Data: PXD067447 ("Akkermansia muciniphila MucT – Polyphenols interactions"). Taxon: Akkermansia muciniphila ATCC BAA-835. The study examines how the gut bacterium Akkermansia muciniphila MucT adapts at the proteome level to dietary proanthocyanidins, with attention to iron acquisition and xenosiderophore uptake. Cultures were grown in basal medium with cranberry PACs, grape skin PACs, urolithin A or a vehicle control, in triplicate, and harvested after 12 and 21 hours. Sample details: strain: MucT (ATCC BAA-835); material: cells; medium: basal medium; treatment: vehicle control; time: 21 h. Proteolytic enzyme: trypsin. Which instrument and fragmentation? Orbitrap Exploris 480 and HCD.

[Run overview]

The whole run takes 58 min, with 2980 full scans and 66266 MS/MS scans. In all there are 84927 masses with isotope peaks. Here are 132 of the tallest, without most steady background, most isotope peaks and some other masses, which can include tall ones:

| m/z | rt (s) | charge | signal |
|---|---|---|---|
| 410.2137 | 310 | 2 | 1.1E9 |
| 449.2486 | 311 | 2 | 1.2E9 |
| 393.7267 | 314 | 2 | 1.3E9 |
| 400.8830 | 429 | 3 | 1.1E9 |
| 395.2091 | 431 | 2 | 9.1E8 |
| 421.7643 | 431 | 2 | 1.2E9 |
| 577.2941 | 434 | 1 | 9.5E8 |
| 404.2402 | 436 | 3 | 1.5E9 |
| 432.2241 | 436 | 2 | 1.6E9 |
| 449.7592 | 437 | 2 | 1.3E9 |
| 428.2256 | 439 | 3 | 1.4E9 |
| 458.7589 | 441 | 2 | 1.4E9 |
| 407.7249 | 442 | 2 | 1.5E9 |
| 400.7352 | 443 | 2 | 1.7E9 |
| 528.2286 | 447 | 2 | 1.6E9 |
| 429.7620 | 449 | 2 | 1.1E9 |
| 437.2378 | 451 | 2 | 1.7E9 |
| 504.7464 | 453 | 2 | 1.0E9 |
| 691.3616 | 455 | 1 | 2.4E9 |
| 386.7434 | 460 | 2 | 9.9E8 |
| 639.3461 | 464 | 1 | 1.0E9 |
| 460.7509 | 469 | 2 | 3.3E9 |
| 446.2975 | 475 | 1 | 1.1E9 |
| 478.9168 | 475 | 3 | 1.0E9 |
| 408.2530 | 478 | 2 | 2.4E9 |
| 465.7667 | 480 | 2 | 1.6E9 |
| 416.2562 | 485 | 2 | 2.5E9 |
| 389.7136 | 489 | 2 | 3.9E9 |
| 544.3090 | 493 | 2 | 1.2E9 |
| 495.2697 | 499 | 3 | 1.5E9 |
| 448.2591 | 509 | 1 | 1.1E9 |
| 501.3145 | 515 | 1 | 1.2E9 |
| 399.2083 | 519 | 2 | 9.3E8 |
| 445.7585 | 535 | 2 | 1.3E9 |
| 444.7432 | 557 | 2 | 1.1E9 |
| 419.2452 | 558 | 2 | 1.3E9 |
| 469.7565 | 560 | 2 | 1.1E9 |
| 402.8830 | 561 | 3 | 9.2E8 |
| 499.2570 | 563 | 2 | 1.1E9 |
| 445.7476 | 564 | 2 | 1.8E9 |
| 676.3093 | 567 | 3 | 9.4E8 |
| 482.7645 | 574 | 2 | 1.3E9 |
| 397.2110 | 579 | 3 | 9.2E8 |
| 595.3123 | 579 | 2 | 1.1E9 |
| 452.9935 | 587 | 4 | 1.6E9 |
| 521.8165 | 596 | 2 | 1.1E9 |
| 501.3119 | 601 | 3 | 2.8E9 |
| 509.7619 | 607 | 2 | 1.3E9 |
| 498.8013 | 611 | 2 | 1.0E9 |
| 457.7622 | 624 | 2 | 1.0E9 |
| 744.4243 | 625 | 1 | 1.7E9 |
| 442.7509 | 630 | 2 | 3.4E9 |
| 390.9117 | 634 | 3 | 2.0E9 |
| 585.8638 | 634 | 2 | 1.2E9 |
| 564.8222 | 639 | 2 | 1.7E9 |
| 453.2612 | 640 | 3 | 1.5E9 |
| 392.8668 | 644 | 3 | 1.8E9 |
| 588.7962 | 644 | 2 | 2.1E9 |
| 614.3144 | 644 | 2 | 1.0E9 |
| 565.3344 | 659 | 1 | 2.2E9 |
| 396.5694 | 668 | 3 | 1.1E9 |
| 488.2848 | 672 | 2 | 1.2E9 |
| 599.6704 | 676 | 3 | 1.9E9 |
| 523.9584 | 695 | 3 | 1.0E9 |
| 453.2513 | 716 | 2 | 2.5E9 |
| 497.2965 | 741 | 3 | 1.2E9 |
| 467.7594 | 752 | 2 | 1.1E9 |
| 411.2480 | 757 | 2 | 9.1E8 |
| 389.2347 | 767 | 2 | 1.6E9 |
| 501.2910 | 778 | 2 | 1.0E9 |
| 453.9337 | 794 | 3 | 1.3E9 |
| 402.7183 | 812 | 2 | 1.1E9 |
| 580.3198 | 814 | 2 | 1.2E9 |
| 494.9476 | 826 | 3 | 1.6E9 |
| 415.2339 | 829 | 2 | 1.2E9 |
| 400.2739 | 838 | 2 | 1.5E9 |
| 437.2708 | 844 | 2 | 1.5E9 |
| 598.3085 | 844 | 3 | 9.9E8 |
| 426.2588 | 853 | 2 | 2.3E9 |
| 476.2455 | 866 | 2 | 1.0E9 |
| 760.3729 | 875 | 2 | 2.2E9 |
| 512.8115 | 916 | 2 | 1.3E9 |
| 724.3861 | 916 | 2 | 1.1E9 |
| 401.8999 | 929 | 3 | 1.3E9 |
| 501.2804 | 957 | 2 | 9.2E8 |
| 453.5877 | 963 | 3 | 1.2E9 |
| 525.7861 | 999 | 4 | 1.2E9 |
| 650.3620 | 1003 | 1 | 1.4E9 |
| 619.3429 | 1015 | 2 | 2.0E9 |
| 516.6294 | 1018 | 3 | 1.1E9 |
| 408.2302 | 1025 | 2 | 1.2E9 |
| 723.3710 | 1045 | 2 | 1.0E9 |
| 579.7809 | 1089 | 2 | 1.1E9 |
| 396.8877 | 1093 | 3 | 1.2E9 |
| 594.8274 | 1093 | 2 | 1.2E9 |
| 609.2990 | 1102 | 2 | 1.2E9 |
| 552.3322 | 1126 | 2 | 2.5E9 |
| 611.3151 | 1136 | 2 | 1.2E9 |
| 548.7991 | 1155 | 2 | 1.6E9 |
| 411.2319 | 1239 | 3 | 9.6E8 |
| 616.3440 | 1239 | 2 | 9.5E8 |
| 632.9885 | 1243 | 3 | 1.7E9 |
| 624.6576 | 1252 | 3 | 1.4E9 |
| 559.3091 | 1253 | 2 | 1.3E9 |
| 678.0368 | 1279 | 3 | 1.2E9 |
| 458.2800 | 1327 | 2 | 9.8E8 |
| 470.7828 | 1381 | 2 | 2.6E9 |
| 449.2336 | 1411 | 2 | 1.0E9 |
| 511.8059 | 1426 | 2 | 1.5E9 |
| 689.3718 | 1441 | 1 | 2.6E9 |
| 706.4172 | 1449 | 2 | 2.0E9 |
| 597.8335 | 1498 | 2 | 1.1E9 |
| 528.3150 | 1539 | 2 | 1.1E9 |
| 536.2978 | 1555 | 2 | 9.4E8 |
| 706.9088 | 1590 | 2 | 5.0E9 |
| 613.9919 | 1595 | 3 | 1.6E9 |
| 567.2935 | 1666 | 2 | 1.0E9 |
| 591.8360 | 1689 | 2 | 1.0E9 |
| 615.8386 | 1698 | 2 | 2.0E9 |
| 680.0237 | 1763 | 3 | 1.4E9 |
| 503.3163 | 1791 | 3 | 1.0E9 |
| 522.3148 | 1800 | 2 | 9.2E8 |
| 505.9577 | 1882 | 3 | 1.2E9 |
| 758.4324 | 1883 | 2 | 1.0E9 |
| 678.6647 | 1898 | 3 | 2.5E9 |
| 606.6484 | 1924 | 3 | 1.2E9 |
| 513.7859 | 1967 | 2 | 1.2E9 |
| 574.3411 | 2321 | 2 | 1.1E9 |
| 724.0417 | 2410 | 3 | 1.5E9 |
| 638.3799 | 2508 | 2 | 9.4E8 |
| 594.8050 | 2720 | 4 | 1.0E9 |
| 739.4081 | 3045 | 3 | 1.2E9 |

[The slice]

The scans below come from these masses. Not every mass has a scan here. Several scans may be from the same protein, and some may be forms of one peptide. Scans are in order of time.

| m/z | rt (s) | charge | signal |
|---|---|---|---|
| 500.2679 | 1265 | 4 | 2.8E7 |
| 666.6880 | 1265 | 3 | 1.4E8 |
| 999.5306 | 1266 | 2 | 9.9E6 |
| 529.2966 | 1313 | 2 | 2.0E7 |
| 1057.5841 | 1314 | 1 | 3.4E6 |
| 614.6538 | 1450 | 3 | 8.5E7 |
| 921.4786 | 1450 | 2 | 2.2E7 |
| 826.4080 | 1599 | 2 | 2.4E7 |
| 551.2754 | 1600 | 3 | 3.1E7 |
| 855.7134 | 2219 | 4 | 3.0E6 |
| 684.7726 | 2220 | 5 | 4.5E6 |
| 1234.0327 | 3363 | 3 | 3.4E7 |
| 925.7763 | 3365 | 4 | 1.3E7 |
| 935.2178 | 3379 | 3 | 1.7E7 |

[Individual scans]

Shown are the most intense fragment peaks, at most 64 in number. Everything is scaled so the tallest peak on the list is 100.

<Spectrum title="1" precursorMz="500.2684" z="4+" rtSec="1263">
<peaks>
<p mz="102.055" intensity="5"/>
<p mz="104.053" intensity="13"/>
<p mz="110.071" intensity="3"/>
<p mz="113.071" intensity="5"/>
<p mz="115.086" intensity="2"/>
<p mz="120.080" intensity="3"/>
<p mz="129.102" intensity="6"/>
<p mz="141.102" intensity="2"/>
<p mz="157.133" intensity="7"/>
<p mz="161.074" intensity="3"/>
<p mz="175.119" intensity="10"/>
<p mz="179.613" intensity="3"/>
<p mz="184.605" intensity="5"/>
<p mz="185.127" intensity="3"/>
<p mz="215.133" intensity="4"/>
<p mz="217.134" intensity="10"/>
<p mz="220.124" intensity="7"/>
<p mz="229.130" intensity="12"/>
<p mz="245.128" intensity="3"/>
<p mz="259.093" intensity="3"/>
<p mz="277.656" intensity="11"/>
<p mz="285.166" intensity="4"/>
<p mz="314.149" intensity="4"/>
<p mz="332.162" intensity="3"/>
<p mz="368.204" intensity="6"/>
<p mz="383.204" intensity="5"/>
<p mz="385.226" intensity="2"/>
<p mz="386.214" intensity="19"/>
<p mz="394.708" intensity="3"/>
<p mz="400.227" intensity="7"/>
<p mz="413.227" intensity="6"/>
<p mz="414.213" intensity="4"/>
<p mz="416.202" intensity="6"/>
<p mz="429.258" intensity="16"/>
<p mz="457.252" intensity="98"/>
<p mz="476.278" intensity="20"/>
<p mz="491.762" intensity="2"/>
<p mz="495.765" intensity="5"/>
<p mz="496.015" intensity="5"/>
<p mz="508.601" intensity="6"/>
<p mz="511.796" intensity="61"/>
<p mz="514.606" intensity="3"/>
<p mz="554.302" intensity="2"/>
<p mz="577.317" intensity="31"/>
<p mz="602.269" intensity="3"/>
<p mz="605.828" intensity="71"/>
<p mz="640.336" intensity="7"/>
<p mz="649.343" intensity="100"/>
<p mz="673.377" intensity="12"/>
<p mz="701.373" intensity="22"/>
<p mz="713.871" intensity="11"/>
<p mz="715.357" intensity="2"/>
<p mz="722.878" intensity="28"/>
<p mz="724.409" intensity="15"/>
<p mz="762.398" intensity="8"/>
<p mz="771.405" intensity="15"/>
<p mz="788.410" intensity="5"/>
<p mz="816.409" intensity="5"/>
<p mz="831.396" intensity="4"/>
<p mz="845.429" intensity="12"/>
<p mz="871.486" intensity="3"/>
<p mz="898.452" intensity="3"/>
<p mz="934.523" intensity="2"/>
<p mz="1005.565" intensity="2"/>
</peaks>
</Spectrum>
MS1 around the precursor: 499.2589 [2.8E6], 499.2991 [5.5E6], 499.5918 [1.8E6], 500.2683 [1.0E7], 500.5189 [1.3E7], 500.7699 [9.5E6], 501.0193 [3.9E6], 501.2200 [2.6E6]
Plausible peptides:
1) RQTAPFSGMAARPNLPQR 0.99
Protein: PDZ/DHR/GLGF domain protein (Amuc_1844, B2UN50)
Labelled peaks:
y1	175.119
y3	400.227
y6	724.409
y8(2+)	476.278
y9(2+)	511.796
y10(2+)	577.317
y11(2+)	605.828
y12(2+)	649.343
y13(2+)	722.878
y14(2+)	771.405
y14(3+)	514.606
b2	285.166
b3	386.214
b4	457.252
b4(2+)	229.130
b5	554.302
b5(2+)	277.656
b6	701.373
b7	788.410
b7(2+)	394.708
b8	845.429
y3-17	383.204
y8-17	934.523
y9-17	1005.565
y12-18(2+)	640.336
y13-18(2+)	713.871
y14-18(2+)	762.398
b3-18	368.204
b3-18(2+)	184.605
b4-18(2+)	220.124
b8-18(2+)	414.213
a4	429.258
a6	673.377
precursor-18(4+)	495.765
precursor-17(4+)	496.015
int(PF-28)	217.134
int(PF)	245.128
int(PFS-18)	314.149
int(PFS)	332.162
immonium M	104.053
immonium F	120.080

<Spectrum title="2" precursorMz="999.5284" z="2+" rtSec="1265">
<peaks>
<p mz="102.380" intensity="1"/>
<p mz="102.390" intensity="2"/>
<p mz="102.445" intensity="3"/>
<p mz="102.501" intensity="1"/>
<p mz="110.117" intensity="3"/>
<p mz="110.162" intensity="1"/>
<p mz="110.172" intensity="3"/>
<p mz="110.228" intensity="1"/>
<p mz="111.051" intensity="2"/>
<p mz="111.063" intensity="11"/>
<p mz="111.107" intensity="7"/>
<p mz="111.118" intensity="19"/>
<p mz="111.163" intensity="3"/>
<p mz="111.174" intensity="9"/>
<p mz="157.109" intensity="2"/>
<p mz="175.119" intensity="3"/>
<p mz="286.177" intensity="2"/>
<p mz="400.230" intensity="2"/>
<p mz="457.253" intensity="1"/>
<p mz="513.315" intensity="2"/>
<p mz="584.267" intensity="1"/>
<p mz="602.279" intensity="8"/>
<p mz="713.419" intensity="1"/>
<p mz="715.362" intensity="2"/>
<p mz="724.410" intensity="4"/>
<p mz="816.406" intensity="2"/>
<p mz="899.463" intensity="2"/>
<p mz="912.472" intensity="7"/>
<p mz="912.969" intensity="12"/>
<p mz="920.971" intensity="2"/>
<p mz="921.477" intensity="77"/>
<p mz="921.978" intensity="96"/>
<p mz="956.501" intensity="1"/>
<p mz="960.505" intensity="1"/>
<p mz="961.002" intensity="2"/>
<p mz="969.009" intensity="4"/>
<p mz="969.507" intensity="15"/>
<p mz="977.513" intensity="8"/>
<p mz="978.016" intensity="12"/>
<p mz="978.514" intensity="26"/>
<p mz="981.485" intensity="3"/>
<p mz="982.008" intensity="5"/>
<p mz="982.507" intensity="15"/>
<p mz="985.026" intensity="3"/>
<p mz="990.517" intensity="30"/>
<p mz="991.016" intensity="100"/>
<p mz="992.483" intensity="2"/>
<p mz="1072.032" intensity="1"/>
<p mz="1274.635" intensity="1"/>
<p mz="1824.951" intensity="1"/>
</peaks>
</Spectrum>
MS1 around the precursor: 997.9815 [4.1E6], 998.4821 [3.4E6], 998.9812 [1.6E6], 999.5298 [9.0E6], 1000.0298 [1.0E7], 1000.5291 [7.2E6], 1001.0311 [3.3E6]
The same neutral mass as scan 1, at another charge and at about the same time. The peaks in common include scan 1's b4, y1, y3 and y6.
Plausible peptides:
1) RQTAPFSGMAARPNLPQR 0.90
Protein: PDZ/DHR/GLGF domain protein (Amuc_1844, B2UN50)
Labelled peaks:
y1	175.119
y3	400.230
y4	513.315
y6	724.410
y17(2+)	921.477
b4	457.253
b12	1274.635
b17(2+)	912.472
y1-18	157.109
y17-17(2+)	912.969
precursor-18(2+)	990.517
precursor-17(2+)	991.016
y17(2+) iso1	921.978

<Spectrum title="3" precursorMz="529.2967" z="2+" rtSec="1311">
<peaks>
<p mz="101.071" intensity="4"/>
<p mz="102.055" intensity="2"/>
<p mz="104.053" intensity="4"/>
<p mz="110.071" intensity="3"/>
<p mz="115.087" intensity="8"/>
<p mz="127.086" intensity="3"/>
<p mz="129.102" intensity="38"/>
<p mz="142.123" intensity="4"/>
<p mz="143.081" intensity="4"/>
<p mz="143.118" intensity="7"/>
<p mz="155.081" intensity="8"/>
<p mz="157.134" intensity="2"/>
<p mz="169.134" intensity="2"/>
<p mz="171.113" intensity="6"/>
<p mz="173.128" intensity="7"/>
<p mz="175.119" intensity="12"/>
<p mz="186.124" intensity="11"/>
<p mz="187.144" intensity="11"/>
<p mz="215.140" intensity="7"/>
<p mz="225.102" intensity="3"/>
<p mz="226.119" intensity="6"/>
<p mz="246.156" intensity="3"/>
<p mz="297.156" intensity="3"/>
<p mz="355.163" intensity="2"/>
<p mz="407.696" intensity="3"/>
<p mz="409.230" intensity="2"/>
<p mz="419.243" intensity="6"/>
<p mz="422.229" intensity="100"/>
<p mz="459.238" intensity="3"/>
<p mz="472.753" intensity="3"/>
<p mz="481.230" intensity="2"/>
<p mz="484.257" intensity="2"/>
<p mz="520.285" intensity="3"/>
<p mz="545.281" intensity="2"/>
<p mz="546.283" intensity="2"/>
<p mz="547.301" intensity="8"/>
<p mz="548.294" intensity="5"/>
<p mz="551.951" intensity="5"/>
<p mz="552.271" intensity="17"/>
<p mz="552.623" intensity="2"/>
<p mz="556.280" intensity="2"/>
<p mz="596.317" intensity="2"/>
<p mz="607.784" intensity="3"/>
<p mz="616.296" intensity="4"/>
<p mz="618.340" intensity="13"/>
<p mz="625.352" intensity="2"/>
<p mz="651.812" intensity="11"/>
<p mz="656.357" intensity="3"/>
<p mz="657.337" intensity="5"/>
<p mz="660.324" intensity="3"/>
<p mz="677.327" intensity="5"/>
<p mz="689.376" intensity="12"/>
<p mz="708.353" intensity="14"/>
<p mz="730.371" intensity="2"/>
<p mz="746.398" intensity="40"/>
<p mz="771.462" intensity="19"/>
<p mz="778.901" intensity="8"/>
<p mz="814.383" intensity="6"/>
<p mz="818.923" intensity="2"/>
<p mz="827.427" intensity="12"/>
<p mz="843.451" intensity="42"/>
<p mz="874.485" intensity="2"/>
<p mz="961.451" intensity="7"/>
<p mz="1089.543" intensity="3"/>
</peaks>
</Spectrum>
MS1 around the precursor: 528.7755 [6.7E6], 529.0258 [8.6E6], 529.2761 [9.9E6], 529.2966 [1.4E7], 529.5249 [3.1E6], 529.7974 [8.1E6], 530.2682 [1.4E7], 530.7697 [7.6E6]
Plausible peptides:
1) LTPGAAQMLR 0.99
Protein: PDZ/DHR/GLGF domain protein (Amuc_1844, B2UN50)
Labelled peaks:
y1	175.119
y3	419.243
y4	547.301
y5	618.340
y6	689.376
y7	746.398
y8	843.451
y8(2+)	422.229
y9(2+)	472.753
b2	215.140
a2	187.144
precursor-18(2+)	520.285
int(AA-28)	115.087
int(PG-28)	127.086
int(AA)	143.081
int(PG)	155.081
int(PGA)	226.119
int(PGAA)	297.156
immonium Q	101.071
immonium M	104.053

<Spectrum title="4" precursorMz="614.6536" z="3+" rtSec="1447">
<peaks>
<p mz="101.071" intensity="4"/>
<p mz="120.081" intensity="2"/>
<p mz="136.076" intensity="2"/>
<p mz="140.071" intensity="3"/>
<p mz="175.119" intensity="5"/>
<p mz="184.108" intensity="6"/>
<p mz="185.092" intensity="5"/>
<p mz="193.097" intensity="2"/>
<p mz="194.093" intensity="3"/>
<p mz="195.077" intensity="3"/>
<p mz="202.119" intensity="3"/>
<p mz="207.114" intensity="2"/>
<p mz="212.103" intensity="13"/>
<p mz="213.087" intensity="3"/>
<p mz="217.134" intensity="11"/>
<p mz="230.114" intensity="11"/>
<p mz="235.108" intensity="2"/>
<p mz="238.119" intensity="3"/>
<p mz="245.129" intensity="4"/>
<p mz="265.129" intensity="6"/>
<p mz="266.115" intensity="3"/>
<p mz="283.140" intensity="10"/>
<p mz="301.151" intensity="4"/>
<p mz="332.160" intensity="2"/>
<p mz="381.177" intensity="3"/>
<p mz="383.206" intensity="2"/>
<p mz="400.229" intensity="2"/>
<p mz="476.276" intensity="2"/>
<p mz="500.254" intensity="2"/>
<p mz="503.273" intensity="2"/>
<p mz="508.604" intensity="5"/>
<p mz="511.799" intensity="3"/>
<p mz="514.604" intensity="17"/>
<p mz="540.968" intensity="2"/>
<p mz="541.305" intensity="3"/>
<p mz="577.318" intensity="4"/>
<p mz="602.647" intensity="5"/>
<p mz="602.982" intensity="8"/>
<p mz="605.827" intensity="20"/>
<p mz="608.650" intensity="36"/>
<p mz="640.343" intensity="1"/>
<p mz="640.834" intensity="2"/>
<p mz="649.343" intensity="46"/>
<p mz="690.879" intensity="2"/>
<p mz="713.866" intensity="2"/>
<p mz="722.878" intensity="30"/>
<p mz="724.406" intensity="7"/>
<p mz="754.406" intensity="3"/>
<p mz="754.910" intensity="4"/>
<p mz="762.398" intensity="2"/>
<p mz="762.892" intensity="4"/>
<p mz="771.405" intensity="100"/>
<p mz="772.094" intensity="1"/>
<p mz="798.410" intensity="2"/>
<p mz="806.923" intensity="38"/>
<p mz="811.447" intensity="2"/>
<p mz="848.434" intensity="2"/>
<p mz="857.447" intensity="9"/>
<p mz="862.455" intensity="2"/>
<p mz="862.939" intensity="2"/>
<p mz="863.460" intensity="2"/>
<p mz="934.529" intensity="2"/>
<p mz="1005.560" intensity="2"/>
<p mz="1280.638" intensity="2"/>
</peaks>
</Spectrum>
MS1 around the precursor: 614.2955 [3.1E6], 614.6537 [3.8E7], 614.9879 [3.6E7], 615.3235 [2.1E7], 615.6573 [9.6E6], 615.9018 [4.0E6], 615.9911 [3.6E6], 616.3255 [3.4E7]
Compared with scan 2, the neutral mass is about 156.10 Da lighter. Recurring here: scan 2's y1, y3 and y6. Shifted by that mass: scan 2's b4 to 301.151 (b3 here).
Plausible peptides:
1) QTAPFSGMAARPNLPQR 0.99
Protein: PDZ/DHR/GLGF domain protein (Amuc_1844, B2UN50)
Labelled peaks:
y1	175.119
y3	400.229
y6	724.406
y8(2+)	476.276
y9(2+)	511.799
y10(2+)	577.318
y11(2+)	605.827
y12(2+)	649.343
y13(2+)	722.878
y14(2+)	771.405
y14(3+)	514.604
y15(2+)	806.923
y16(2+)	857.447
b2	230.114
b3	301.151
y3-17	383.206
y8-17	934.529
y9-17	1005.560
y12-18(2+)	640.343
y12-17(2+)	640.834
y13-18(2+)	713.866
y14-18(2+)	762.398
y14-17(2+)	762.892
y15-17(2+)	798.410
y16-18(2+)	848.434
b2-18	212.103
b2-17	213.087
b3-18	283.140
b4-17	381.177
a1	101.071
a2	202.119
precursor-18(3+)	608.650
int(FS-28)	207.114
int(PF-28)	217.134
int(FS)	235.108
int(PF)	245.129
int(PFS)	332.160
immonium F	120.081

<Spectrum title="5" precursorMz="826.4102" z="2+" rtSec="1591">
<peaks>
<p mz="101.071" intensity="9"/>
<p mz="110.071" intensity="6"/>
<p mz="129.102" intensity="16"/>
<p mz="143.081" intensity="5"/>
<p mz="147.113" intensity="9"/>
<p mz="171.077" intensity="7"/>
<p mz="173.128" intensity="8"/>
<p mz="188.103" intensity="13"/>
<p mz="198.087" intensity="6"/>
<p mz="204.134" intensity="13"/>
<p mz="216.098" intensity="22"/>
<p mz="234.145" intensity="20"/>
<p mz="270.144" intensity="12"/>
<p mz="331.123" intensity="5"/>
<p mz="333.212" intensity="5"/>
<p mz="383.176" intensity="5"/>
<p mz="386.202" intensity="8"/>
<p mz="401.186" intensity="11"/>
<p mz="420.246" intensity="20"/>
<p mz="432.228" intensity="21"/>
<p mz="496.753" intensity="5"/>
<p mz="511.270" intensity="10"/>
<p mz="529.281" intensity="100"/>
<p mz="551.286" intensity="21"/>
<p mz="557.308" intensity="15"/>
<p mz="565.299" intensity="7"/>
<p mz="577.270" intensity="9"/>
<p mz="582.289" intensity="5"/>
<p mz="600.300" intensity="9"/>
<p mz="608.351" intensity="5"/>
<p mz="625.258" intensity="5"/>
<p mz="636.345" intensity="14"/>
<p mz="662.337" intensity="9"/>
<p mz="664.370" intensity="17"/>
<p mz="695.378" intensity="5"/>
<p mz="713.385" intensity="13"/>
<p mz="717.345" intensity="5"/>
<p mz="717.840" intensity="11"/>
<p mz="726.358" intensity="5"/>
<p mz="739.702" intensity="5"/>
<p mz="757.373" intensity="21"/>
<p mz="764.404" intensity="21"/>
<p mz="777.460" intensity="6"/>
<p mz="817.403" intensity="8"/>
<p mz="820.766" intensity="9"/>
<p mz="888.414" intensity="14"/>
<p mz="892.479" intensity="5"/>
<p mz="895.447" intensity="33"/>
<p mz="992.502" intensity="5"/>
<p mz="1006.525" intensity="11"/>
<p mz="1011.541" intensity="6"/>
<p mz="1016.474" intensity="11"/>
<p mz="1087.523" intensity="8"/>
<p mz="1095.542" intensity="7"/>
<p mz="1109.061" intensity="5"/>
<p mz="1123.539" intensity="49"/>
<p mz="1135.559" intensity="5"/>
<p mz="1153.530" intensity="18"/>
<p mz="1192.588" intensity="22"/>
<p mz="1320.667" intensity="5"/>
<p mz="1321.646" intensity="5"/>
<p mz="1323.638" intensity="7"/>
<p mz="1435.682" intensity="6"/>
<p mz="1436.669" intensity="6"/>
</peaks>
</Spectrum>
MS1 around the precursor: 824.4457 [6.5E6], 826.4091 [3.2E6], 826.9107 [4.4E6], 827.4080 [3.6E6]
Plausible peptides:
1) SLQGLHQMPMPPMGK 0.99
Protein: PDZ/DHR/GLGF domain protein (Amuc_1844, B2UN50)
Labelled peaks:
y1	147.113
y2	204.134
y4	432.228
y5	529.281
y7	757.373
y8	888.414
y9	1016.474
y10	1153.530
y10(2+)	577.270
y12	1323.638
y13(2+)	726.358
b4	386.202
b6	636.345
b7	764.404
b8	895.447
b9	992.502
b9(2+)	496.753
b10	1123.539
y1-18	129.102
y13-17(2+)	717.840
a2	173.128
a6	608.351
a10	1095.542
precursor-18(2+)	817.403
int(PPMG)	383.176
immonium Q	101.071
immonium H	110.071
Probable second peptide in the scan: NTDQGENDIIMSVSK [z=2] - b2 216.098, y2 234.145, b3 331.123, y3 333.212, y4 420.246, y5 551.286, y6 664.370, y7 777.460, y8 892.479, y9 1006.525, y10 1135.559, y11 1192.588, y13 1435.682

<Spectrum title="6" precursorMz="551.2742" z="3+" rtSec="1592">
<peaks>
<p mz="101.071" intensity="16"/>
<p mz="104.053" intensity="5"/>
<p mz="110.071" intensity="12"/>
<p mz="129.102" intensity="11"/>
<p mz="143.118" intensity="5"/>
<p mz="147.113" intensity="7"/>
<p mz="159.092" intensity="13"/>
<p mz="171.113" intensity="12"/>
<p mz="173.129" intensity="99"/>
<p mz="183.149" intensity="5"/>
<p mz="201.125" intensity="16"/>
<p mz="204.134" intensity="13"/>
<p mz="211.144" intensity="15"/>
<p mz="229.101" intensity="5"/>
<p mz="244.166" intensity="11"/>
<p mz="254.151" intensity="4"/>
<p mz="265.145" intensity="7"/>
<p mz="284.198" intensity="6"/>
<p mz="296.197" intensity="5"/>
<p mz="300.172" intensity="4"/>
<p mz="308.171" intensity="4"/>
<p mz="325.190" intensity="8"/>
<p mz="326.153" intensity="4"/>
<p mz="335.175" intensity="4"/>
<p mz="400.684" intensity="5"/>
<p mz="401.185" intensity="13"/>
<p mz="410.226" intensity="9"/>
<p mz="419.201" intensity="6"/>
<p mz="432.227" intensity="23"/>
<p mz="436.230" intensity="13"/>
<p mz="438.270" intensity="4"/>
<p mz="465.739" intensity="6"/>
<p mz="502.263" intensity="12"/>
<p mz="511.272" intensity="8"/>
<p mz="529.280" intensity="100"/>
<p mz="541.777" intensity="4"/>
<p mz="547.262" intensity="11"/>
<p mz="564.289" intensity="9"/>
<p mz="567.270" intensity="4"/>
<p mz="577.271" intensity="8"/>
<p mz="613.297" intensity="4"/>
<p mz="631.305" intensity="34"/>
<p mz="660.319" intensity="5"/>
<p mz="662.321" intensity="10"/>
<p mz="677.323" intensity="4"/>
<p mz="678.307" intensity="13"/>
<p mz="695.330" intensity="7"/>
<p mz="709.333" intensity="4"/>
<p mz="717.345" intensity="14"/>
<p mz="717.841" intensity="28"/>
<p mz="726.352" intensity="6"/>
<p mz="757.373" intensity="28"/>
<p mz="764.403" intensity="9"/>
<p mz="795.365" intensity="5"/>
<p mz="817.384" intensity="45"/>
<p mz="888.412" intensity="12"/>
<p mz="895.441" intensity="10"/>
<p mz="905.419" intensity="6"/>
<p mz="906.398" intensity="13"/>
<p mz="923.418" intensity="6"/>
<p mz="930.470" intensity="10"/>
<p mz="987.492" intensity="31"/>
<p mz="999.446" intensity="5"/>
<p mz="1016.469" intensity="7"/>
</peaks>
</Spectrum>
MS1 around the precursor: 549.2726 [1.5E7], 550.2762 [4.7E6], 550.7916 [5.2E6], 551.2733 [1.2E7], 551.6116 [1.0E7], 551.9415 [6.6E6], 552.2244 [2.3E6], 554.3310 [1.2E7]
The same neutral mass as scan 5, at another charge and at about the same time. Recurring here: that scan's y2, y4, y5, y7, y8, y9, y10(2+) and y13(2+).
Plausible peptides:
1) SLQGLHQMPMPPMGK 0.99
Protein: PDZ/DHR/GLGF domain protein (Amuc_1844, B2UN50)
Labelled peaks:
y1	147.113
y2	204.134
y3	335.175
y4	432.227
y5	529.280
y5(2+)	265.145
y6	660.319
y7	757.373
y8	888.412
y9	1016.469
y10(2+)	577.271
y12(2+)	662.321
y13(2+)	726.352
b2	201.125
b7	764.403
b8	895.441
y1-18	129.102
y9-17	999.446
y13-17(2+)	717.841
a2	173.129
int(GL-28)	143.118
int(GL)	171.113
int(MP)	229.101
int(GLH)	308.171
int(PMP)	326.153
int(QGLH)	436.230
immonium Q	101.071
immonium M	104.053
immonium H	110.071

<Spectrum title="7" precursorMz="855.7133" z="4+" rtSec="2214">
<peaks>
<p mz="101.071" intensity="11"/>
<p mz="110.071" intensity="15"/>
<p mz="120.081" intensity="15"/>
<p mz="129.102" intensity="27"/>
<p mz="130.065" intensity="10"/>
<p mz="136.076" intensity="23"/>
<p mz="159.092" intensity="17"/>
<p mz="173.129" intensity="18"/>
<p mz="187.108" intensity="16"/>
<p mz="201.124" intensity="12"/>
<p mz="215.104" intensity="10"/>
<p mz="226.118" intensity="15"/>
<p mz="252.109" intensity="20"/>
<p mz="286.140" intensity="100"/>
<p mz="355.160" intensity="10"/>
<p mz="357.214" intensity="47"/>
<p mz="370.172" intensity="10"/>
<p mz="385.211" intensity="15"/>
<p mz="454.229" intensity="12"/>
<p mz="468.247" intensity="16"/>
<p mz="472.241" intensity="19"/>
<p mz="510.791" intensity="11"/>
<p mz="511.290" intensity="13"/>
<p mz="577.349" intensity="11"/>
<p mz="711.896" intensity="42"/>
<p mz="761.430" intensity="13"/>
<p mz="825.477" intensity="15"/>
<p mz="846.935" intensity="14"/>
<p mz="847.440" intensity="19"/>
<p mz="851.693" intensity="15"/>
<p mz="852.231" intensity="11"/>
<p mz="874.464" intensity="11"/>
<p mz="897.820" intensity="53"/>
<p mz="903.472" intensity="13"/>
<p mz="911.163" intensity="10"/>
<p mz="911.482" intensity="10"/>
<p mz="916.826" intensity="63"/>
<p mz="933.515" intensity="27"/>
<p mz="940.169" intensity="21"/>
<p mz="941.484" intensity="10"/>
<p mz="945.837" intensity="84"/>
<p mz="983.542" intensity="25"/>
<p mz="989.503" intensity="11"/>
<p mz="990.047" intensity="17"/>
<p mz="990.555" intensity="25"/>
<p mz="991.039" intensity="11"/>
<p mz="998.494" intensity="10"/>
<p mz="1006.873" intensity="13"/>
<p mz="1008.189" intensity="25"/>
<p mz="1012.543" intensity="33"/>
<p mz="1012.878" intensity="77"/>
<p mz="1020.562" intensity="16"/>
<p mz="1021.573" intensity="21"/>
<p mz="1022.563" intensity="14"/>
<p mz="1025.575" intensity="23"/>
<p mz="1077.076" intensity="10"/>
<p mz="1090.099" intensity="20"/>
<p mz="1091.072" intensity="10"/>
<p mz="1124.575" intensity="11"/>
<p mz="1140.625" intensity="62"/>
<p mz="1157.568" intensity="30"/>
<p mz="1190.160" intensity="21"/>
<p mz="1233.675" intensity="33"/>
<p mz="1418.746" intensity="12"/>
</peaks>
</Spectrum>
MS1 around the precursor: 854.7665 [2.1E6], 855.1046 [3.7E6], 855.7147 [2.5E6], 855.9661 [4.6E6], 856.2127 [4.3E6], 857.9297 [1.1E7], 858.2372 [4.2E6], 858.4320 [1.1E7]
Plausible peptides:
1) LGDVSLSGPQSVTEALSEKVPGDRITAVFYRK 0.99
Protein: PDZ/DHR/GLGF domain protein (Amuc_1844, B2UN50)
Labelled peaks:
y9(2+)	577.349
y12(2+)	711.896
y13(2+)	761.430
y14(2+)	825.477
y16(2+)	933.515
y17(2+)	990.047
y18(2+)	1025.575
y19(2+)	1090.099
y20(2+)	1140.625
y21(2+)	1190.160
y22(2+)	1233.675
y24(3+)	897.820
y25(3+)	916.826
y26(3+)	945.837
y27(3+)	983.542
y28(3+)	1012.543
b3	286.140
b4	385.211
b5	472.241
b27(3+)	903.472
y1-18	129.102
b5-18	454.229
b19-17(2+)	941.484
a4	357.214
int(SL-28)	173.129
int(VS)	187.108
int(SL)	201.124
int(DV)	215.104
int(PQ)	226.118
int(SGPQ)	370.172
immonium Q	101.071
immonium F	120.081
immonium Y	136.076
y17(2+) iso1	990.555
y28(3+) iso1	1012.878

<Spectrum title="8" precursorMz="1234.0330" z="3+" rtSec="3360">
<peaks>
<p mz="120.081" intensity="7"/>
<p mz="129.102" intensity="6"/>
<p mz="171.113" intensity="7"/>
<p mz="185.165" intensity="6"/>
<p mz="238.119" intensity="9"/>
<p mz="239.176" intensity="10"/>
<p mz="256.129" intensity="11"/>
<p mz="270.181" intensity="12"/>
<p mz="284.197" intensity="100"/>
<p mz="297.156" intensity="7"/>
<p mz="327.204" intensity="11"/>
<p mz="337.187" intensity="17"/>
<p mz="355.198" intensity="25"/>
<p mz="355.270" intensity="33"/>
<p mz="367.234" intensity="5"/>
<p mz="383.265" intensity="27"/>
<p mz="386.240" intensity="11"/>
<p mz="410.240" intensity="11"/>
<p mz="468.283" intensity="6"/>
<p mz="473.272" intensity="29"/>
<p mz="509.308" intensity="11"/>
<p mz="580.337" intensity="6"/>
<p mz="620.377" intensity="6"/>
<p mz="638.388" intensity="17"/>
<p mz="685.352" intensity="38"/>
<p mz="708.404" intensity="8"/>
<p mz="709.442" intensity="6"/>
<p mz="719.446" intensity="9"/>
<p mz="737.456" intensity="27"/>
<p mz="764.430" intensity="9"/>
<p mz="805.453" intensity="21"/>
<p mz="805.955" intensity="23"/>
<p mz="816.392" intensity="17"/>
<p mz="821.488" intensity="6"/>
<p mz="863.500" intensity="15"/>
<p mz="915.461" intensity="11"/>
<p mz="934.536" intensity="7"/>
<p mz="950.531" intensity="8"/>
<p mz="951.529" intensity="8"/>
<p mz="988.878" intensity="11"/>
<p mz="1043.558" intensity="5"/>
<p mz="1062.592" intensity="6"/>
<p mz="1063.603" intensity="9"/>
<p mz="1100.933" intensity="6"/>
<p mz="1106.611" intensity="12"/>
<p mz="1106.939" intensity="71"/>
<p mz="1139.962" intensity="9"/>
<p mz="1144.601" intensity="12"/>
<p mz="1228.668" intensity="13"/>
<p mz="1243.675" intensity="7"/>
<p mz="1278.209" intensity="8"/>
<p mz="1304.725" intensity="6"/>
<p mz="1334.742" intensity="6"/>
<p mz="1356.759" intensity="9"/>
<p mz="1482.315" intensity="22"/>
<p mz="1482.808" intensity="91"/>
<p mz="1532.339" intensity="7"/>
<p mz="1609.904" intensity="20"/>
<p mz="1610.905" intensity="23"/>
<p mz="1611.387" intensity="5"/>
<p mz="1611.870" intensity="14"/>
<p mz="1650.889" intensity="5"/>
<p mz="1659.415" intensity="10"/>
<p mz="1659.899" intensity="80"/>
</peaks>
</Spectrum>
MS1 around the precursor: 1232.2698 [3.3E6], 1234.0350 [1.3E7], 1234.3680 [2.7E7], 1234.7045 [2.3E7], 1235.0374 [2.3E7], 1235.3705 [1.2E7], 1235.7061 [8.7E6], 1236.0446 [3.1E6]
Plausible peptides:
1) LGIVPGTVPQALVAQLELSGFPGVLVTKVMPDSPAAK 0.90
Protein: PDZ/DHR/GLGF domain protein (Amuc_1844, B2UN50)
Labelled peaks:
y4	386.240
y5	473.272
y7	685.352
y8	816.392
y9	915.461
y10	1043.558
y11	1144.601
y12	1243.675
y13	1356.759
y16	1609.904
y16(2+)	805.453
y29(2+)	1482.315
y33(2+)	1659.415
b2	171.113
b3	284.197
b4	383.265
b7	638.388
b8	737.456
y1-18	129.102
y33-17(2+)	1650.889
b7-18	620.377
b8-18	719.446
a4	355.270
int(PGT-18)	238.119
int(PGT)	256.129
int(GIV)	270.181
int(PQA)	297.156
int(VPGT)	355.198
int(GIVP)	367.234
int(PQAL)	410.240
int(PQALV)	509.308
immonium F	120.081
y16(2+) iso1	805.955
y16 iso1	1610.905

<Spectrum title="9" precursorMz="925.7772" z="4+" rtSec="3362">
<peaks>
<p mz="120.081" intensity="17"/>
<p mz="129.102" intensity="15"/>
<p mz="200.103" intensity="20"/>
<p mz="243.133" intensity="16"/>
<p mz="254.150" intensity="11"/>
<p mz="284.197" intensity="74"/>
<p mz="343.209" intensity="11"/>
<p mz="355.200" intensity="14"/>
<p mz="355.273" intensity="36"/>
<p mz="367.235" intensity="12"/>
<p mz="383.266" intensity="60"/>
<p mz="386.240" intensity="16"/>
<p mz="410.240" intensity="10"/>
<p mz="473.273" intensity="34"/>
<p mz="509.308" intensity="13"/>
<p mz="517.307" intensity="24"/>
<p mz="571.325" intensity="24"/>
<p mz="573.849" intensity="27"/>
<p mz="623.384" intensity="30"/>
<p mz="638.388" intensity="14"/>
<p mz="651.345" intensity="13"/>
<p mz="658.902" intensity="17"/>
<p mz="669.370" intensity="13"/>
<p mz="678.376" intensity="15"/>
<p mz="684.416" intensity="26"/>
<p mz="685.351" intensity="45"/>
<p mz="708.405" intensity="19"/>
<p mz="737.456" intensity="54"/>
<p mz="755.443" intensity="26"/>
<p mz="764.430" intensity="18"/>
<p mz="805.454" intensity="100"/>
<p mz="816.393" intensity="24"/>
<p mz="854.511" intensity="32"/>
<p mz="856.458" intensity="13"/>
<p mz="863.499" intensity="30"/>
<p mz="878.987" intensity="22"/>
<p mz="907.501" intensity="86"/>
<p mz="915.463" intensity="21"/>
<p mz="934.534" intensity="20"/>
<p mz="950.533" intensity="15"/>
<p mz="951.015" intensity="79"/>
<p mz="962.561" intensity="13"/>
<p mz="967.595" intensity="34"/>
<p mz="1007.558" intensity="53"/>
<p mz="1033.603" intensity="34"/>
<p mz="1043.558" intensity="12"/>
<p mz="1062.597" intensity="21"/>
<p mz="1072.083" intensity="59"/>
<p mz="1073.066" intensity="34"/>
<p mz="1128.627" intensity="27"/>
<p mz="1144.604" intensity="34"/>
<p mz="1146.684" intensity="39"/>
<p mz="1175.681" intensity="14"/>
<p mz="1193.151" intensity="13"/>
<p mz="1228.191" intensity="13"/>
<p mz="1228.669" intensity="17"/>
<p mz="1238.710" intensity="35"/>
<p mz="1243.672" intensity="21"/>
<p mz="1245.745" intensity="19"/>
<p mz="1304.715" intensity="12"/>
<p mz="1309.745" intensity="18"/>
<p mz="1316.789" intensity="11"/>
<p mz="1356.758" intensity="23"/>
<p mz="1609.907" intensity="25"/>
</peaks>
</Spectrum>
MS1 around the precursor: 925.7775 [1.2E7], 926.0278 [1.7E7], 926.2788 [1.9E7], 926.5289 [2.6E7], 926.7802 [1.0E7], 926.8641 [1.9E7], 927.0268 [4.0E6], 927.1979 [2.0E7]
Same neutral mass as scan 8, at another charge and at about the same time. Shared peaks include scan 8's y8, y9, y10, y11, y12, y13, y16 and y16(2+).
Plausible peptides:
1) LGIVPGTVPQALVAQLELSGFPGVLVTKVMPDSPAAK 0.99
Protein: PDZ/DHR/GLGF domain protein (Amuc_1844, B2UN50)
Labelled peaks:
y4	386.240
y5	473.273
y7	685.351
y8	816.393
y9	915.463
y10	1043.558
y11	1144.604
y12	1243.672
y13	1356.758
y16	1609.907
y16(2+)	805.454
y17(2+)	878.987
y18(2+)	907.501
y19(2+)	951.015
y20(2+)	1007.558
y21(2+)	1072.083
y22(2+)	1128.627
b3	284.197
b4	383.266
b7	638.388
b8	737.456
b10	962.561
b11	1033.603
b12	1146.684
b14	1316.789
y1-18	129.102
a4	355.273
int(QA)	200.103
int(LE)	243.133
int(VPG)	254.150
int(VPGT)	355.200
int(GIVP)	367.235
int(PQAL)	410.240
int(PQALV)	509.308
immonium F	120.081
Probable second peptide in the scan: ITDLKLPSGVTTELAGDVIVAIVEAPR [z=3] - y3 343.209, y7 755.443, y8 854.511, y9 967.595, y12 1238.710, y13 1309.745

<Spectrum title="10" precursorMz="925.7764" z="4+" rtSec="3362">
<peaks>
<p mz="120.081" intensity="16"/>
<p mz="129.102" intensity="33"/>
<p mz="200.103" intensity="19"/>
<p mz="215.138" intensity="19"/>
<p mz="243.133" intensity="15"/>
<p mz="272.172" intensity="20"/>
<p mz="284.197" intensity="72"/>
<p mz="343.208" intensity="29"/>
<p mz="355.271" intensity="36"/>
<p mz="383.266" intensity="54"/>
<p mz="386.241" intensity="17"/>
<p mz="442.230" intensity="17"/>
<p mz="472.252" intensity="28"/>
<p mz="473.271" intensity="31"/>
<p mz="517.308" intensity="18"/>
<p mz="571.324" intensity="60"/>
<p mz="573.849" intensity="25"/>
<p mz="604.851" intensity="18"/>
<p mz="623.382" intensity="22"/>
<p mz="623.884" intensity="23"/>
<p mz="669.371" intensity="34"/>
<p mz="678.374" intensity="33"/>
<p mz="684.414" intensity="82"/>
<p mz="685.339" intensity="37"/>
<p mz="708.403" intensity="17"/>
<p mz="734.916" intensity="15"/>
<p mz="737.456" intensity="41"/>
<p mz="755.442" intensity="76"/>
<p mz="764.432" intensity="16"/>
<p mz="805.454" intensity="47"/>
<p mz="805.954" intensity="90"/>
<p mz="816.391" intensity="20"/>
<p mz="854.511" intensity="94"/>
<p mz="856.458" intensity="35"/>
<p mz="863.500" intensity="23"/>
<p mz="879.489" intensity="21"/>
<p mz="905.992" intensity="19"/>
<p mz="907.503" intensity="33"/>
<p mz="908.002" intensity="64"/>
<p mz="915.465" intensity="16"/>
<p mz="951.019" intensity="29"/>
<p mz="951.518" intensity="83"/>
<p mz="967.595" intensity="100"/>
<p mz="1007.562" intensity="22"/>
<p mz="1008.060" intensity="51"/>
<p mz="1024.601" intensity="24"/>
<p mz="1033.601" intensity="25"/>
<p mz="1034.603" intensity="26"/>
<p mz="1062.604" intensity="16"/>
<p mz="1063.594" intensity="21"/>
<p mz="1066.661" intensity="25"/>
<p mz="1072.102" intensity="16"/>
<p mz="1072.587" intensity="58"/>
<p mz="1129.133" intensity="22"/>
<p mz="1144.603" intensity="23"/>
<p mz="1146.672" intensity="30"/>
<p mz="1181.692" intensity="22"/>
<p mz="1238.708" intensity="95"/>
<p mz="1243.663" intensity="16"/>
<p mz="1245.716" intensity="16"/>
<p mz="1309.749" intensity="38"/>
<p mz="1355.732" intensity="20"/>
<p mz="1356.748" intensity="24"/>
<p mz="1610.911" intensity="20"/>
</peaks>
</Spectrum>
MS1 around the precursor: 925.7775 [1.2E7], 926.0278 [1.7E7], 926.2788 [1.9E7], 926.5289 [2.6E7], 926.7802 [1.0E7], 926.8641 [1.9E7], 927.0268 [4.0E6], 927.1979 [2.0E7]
Same neutral mass as scan 8, in a different charge state and at about the same time. Recurring here: scan 8's y5, y7, y8, y9, y11, y12, y13 and y16(2+).
Plausible peptides:
1) LGIVPGTVPQALVAQLELSGFPGVLVTKVMPDSPAAK 0.99
Protein: PDZ/DHR/GLGF domain protein (Amuc_1844, B2UN50)
Labelled peaks:
y4	386.241
y5	473.271
y7	685.339
y8	816.391
y9	915.465
y11	1144.603
y12	1243.663
y13	1356.748
y16(2+)	805.454
y18(2+)	907.503
y19(2+)	951.019
y20(2+)	1007.562
y32(2+)	1610.911
b3	284.197
b4	383.266
b8	737.456
b11	1033.601
b12	1146.672
y1-18	129.102
a4	355.271
int(AQLE)	442.230
immonium F	120.081
y16(2+) iso1	805.954
y18(2+) iso1	908.002
y20(2+) iso1	1008.060
b11 iso1	1034.603
Probable second peptide in the scan: ITDLKLPSGVTTELAGDVIVAIVEAPR [z=3] - b2 215.138, y2 272.172, y3 343.208, y4 472.252, y5 571.324, y7 755.442, y8 854.511, y9 967.595, b10 1024.601, y10 1066.661, y11 1181.692, y12 1238.708, y13 1309.749

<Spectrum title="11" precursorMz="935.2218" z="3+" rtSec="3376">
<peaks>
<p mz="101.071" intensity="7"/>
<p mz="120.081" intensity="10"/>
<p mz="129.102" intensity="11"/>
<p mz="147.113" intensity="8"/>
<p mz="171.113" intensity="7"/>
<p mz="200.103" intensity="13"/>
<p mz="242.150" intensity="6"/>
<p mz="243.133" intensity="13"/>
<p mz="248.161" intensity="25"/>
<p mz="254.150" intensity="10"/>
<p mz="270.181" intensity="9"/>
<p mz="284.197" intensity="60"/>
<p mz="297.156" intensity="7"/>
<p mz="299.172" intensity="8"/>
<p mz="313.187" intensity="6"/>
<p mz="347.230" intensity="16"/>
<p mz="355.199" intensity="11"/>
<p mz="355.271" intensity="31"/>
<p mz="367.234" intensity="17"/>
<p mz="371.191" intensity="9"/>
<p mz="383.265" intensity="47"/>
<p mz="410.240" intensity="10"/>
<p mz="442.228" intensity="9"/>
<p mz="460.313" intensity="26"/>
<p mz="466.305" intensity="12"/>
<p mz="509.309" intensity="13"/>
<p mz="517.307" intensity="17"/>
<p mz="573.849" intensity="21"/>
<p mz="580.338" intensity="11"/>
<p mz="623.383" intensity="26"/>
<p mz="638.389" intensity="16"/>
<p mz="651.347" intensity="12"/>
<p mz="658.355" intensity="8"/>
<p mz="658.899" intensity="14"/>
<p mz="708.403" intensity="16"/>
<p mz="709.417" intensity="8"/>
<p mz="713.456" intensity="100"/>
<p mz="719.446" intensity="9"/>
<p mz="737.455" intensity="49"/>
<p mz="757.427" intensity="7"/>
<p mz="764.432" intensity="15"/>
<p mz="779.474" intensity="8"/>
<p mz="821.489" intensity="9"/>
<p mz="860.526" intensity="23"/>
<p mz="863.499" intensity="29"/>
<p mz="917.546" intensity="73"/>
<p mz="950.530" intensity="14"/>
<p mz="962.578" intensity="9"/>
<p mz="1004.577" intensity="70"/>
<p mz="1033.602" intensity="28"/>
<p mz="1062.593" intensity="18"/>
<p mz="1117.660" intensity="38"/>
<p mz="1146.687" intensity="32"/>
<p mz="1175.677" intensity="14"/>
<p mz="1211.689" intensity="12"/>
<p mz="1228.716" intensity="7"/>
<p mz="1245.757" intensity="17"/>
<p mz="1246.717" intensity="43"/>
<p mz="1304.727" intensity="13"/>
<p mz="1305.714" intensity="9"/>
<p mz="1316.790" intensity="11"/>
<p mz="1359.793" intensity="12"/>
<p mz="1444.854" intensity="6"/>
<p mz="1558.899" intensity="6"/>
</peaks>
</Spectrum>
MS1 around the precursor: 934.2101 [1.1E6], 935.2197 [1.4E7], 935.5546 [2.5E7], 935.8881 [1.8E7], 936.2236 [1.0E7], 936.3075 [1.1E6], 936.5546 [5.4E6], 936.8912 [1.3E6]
Compared with scan 10, this peptide measures about 896.43 Da lighter. Recurring here: that scan's b3, b4, b8, b11 and b12. Shifted by that mass: scan 10's y12 to 347.230 (y3 here), y13 to 460.313 (y4 here).
Plausible peptides:
1) LGIVPGTVPQALVAQLELSGFPGVLVTK 0.99
Protein: PDZ/DHR/GLGF domain protein (Amuc_1844, B2UN50)
Labelled peaks:
y1	147.113
y2	248.161
y3	347.230
y4	460.313
y7	713.456
y8	860.526
y9	917.546
y10	1004.577
y11	1117.660
y13	1359.793
b2	171.113
b3	284.197
b4	383.265
b7	638.389
b8	737.455
b11	1033.602
b12	1146.687
b13	1245.757
b14	1316.790
b15	1444.854
y1-18	129.102
b8-18	719.446
a4	355.271
int(QA)	200.103
int(QL)	242.150
int(LE)	243.133
int(VPG)	254.150
int(GIV)	270.181
int(PQA)	297.156
int(VAQ)	299.172
int(QAL)	313.187
int(VPGT)	355.199
int(GIVP)	367.234
int(QLE)	371.191
int(PQAL)	410.240
int(AQLE)	442.228
int(PGVLV)	466.305
int(PQALV)	509.309
immonium Q	101.071
immonium F	120.081

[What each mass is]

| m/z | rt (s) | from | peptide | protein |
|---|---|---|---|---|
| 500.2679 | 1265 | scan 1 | RQTAPFSGMAARPNLPQR | PDZ/DHR/GLGF domain protein (B2UN50) |
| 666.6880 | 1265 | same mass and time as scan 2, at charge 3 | RQTAPFSGMAARPNLPQR | PDZ/DHR/GLGF domain protein (B2UN50) |
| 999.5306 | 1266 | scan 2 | RQTAPFSGMAARPNLPQR | PDZ/DHR/GLGF domain protein (B2UN50) |
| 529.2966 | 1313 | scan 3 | LTPGAAQMLR | PDZ/DHR/GLGF domain protein (B2UN50) |
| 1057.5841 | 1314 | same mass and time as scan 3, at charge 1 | LTPGAAQMLR | PDZ/DHR/GLGF domain protein (B2UN50) |
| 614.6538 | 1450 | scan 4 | QTAPFSGMAARPNLPQR | PDZ/DHR/GLGF domain protein (B2UN50) |
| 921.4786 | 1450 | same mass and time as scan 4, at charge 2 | QTAPFSGMAARPNLPQR | PDZ/DHR/GLGF domain protein (B2UN50) |
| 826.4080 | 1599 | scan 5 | SLQGLHQMPMPPMGK | PDZ/DHR/GLGF domain protein (B2UN50) |
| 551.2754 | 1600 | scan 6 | SLQGLHQMPMPPMGK | PDZ/DHR/GLGF domain protein (B2UN50) |
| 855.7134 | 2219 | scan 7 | LGDVSLSGPQSVTEALSEKVPGDRITAVFYRK | PDZ/DHR/GLGF domain protein (B2UN50) |
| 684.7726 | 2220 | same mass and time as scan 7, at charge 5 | LGDVSLSGPQSVTEALSEKVPGDRITAVFYRK | PDZ/DHR/GLGF domain protein (B2UN50) |
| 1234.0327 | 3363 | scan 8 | LGIVPGTVPQALVAQLELSGFPGVLVTKVMPDSPAAK | PDZ/DHR/GLGF domain protein (B2UN50) |
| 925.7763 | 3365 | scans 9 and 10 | LGIVPGTVPQALVAQLELSGFPGVLVTKVMPDSPAAK | PDZ/DHR/GLGF domain protein (B2UN50) |
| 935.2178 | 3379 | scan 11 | LGIVPGTVPQALVAQLELSGFPGVLVTK | PDZ/DHR/GLGF domain protein (B2UN50) |

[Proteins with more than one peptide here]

- Scans 1, 2, 3, 4, 5, 6, 7, 8, 9, 10 and 11: 7 peptides of PDZ/DHR/GLGF domain protein (Amuc_1844, B2UN50). These scans cover residues 56-92, 104-135, 174-191 and 222-246 of its 319 residues.